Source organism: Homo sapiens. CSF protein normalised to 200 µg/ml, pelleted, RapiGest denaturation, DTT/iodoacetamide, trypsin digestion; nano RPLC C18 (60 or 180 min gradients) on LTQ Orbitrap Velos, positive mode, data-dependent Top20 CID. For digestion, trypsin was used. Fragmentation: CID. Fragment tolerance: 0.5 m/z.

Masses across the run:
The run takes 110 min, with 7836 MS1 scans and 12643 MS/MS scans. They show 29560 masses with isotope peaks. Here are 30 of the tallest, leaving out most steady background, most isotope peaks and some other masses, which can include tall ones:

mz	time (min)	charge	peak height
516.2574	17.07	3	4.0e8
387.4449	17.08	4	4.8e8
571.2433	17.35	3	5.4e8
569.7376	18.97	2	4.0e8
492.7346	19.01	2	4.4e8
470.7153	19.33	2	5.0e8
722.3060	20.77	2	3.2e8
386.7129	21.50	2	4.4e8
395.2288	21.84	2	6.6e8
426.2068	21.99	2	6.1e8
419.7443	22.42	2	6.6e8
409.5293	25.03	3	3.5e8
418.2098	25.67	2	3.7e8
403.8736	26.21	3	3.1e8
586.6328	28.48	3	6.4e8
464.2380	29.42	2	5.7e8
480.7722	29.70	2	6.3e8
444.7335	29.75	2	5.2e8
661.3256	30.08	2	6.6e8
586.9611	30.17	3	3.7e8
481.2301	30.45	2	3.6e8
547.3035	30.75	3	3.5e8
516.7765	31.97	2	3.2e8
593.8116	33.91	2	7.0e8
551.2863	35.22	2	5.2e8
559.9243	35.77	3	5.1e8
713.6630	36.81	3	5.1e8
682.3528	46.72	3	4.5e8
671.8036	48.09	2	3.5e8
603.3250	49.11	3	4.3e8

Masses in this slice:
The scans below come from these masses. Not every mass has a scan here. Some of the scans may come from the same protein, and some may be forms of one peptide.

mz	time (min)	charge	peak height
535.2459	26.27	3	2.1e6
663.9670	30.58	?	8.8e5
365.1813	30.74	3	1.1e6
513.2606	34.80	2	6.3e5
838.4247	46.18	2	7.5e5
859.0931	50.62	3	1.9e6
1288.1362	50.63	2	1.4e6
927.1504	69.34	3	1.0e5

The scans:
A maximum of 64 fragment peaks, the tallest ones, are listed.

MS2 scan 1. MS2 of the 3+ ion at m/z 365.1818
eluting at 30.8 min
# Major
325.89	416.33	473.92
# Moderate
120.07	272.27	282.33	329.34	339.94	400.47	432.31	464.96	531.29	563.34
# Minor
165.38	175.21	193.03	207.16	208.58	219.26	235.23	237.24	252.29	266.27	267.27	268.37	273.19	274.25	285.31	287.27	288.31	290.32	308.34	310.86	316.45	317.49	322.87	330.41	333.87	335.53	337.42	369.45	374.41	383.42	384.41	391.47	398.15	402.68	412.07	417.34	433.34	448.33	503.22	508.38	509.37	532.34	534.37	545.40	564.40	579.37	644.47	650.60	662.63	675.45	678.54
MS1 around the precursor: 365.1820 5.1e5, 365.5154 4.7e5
Fragment matches: 266.27 is b(4)++; 272.27 is y(2); 282.33 is y(5)++; 322.87 is y(6)-H2O++; 329.34 is y(3); 339.94 is b(5)++; 383.42 is b(6)++; 400.47 is y(7)++; 416.33 is y(4); 417.34 is y(4) M+1; 432.31 is b(3); 433.34 is b(3) M+1; 464.96 is y(8)-H2O++; 473.92 is y(8)++; 531.29 is b(4); 532.34 is b(4) M+1; 545.40 is y(5)-H2O; 563.34 is y(5); 564.40 is y(5) M+1; 678.54 is b(5)
Leading candidate: FFHVFSGPR (99%)

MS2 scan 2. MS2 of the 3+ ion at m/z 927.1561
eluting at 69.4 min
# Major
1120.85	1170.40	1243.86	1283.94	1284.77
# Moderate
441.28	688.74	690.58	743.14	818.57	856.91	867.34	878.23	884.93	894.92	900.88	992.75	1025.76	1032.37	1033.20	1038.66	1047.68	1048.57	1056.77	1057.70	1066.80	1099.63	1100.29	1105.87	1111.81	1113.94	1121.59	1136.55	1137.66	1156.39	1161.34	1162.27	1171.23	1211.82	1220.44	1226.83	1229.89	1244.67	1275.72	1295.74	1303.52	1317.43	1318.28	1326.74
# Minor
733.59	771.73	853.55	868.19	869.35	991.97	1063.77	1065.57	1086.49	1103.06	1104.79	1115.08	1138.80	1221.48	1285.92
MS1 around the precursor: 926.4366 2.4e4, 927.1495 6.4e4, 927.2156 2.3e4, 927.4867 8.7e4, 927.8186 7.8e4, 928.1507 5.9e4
Fragment matches: none made
Leading candidate: no reliable match

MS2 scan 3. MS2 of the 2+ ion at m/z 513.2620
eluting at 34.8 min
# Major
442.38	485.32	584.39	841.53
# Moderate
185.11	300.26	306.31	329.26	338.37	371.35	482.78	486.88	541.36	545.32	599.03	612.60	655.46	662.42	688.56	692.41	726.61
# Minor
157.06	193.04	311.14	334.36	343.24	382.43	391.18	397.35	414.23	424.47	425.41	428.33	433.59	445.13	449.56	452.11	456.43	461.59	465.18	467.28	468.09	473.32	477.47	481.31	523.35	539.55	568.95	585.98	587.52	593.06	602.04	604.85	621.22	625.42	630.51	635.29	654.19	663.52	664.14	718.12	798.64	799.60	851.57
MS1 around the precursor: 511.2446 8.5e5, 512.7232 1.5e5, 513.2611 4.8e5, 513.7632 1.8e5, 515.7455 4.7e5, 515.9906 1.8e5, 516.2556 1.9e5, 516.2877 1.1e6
Fragment matches: 185.11 is b(2); 300.26 is b(3); 338.37 is y(2); 371.35 is b(4); 442.38 is b(5); 485.32 is y(3); 523.35 is b(6)-H2O; 541.36 is b(6); 584.39 is y(4); 655.46 is y(5); 688.56 is b(7); 726.61 is y(6); 841.53 is y(7); 851.57 is b(8)
Leading candidate: AIDAAVFYR (99%)

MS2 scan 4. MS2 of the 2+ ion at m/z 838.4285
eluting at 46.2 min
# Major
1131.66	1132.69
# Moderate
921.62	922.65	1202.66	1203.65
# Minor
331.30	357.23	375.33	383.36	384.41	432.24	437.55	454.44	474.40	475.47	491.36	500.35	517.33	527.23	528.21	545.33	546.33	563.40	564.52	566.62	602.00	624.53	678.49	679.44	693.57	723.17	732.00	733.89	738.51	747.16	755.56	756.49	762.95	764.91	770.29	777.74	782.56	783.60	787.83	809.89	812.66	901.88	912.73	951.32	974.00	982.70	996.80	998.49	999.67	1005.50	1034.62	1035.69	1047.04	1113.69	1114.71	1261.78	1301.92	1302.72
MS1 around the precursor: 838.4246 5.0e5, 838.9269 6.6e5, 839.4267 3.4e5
Fragment matches: 357.23 is b(3)-H2O; 375.33 is b(3); 474.40 is b(4); 517.33 is a(5); 527.23 is b(5)-H2O; 528.21 is b(5)-H2O M+1; 545.33 is b(5); 563.40 is y(4); 602.00 is y(11)++; 624.53 is b(6)-H2O; 678.49 is y(5); 679.44 is y(5) M+1; 755.56 is b(7); 756.49 is b(7) M+1; 921.62 is y(8); 1034.62 is y(9); 1035.69 is y(9) M+1; 1114.71 is y(10)-NH3; 1131.66 is y(10); 1202.66 is y(11); 1301.92 is y(12)
Leading candidate: LTC(cam)VAPLSGVDFQLR (99%)

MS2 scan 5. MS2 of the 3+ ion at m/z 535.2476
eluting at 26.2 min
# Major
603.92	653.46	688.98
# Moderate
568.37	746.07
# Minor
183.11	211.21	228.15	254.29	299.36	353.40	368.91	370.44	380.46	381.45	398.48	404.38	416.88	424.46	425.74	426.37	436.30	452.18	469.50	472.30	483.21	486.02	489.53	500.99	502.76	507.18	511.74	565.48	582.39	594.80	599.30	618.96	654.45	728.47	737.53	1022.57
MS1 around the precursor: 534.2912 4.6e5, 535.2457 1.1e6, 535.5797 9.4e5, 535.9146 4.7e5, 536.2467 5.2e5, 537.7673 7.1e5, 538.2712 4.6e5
Fragment matches: 211.21 is b(2)-NH3; 228.15 is b(2); 299.36 is b(3); 370.44 is a(4); 381.45 is b(4)-NH3; 416.88 is y(7)-H2O++; 483.21 is y(8)++; 511.74 is y(9)++; 565.48 is b(6)-NH3; 568.37 is y(10)++; 599.30 is y(4); 603.92 is y(11)++; 653.46 is y(12)++; 688.98 is y(13)++; 746.07 is y(14)++; 1022.57 is y(9)
Leading candidate: LNAVALGDGGHYTC(cam)R (99%)

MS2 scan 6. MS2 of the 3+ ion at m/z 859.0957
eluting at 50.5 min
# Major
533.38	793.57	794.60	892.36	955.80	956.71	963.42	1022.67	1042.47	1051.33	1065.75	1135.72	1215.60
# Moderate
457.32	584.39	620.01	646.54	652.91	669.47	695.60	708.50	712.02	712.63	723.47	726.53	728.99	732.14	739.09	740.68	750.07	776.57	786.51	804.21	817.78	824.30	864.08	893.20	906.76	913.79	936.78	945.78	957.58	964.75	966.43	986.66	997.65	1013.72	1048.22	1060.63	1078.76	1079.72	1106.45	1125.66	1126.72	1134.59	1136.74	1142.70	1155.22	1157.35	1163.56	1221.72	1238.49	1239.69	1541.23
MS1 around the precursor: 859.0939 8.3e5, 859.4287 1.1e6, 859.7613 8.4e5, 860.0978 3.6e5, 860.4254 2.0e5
Fragment matches: 457.32 is b(4); 533.38 is y(5); 646.54 is y(6); 669.47 is b(6) or y(13)++; 712.02 is b(13)-H2O++; 740.68 is b(14)-H2O++; 776.57 is y(7)-NH3; 793.57 is y(7); 794.60 is y(7) M+1; 892.36 is b(17)++; 906.76 is y(8); 997.65 is b(9); 1065.75 is b(20)++; 1078.76 is y(10); 1079.72 is y(10) M+1; 1125.66 is b(10); 1126.72 is b(10) M+1; 1135.72 is y(11); 1136.74 is y(11) M+1; 1215.60 is b(23)++; 1221.72 is b(11)-NH3
Leading candidate: TLNQPDSQLQLTTGN(deam)GLFLSEGLK (85%) / TLNQPDSQLQLTTGNGLFLSEGLK selected as M+1 (10%)

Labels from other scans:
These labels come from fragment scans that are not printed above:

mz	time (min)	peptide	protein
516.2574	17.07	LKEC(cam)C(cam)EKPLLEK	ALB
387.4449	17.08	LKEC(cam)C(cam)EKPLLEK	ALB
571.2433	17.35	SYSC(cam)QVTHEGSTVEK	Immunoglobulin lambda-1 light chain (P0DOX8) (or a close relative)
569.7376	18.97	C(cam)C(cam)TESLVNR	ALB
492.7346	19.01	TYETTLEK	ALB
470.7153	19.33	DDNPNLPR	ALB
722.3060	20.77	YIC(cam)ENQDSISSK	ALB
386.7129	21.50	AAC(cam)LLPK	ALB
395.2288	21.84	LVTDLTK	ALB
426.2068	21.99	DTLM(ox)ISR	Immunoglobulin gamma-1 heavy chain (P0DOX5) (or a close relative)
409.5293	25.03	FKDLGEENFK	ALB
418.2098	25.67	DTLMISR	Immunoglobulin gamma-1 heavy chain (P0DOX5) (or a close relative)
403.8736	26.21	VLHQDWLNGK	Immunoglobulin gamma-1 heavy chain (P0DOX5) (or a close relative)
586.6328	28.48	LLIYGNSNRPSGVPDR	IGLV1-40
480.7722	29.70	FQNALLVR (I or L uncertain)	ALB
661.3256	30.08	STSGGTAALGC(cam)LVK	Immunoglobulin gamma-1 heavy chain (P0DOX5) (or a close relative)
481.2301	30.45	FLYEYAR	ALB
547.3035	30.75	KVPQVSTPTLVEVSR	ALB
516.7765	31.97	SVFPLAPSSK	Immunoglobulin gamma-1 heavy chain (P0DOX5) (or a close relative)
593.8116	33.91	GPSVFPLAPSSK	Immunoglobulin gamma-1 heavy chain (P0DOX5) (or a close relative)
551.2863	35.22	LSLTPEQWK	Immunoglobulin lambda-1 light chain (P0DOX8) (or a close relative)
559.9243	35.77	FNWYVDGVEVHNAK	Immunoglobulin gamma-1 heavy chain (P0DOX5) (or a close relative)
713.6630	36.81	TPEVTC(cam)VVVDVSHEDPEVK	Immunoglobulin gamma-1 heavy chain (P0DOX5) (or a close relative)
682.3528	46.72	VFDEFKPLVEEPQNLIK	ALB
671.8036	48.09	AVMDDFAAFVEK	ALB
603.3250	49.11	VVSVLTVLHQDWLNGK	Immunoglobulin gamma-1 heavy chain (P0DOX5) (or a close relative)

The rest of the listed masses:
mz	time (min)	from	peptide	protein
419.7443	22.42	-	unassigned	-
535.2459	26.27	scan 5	LNAVALGDGGHYTC(cam)R	A1BG
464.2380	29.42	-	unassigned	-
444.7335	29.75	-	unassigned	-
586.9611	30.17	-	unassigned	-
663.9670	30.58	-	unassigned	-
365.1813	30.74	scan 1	FFHVFSGPR	MMP8
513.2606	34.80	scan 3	AIDAAVFYR	MMP8
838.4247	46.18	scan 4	LTC(cam)VAPLSGVDFQLR	A1BG
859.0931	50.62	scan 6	TLNQPDSQLQLTTGN(deam)GLFLSEGLK (modification uncertain)	SERPINA1
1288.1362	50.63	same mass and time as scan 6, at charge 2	TLNQPDSQLQLTTGN(deam)GLFLSEGLK (modification uncertain)	SERPINA1
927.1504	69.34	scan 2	unassigned	-

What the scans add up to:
- Scans 1 and 3: 2 peptides of Neutrophil collagenase (MMP8, P22894). These scans cover residues 376-384 and 433-441 of its 467 residues.
- Scans 4 and 5: 2 peptides of Alpha-1B-glycoprotein (A1BG, P04217). These scans cover residues 230-244 and 266-280 of its 495 residues.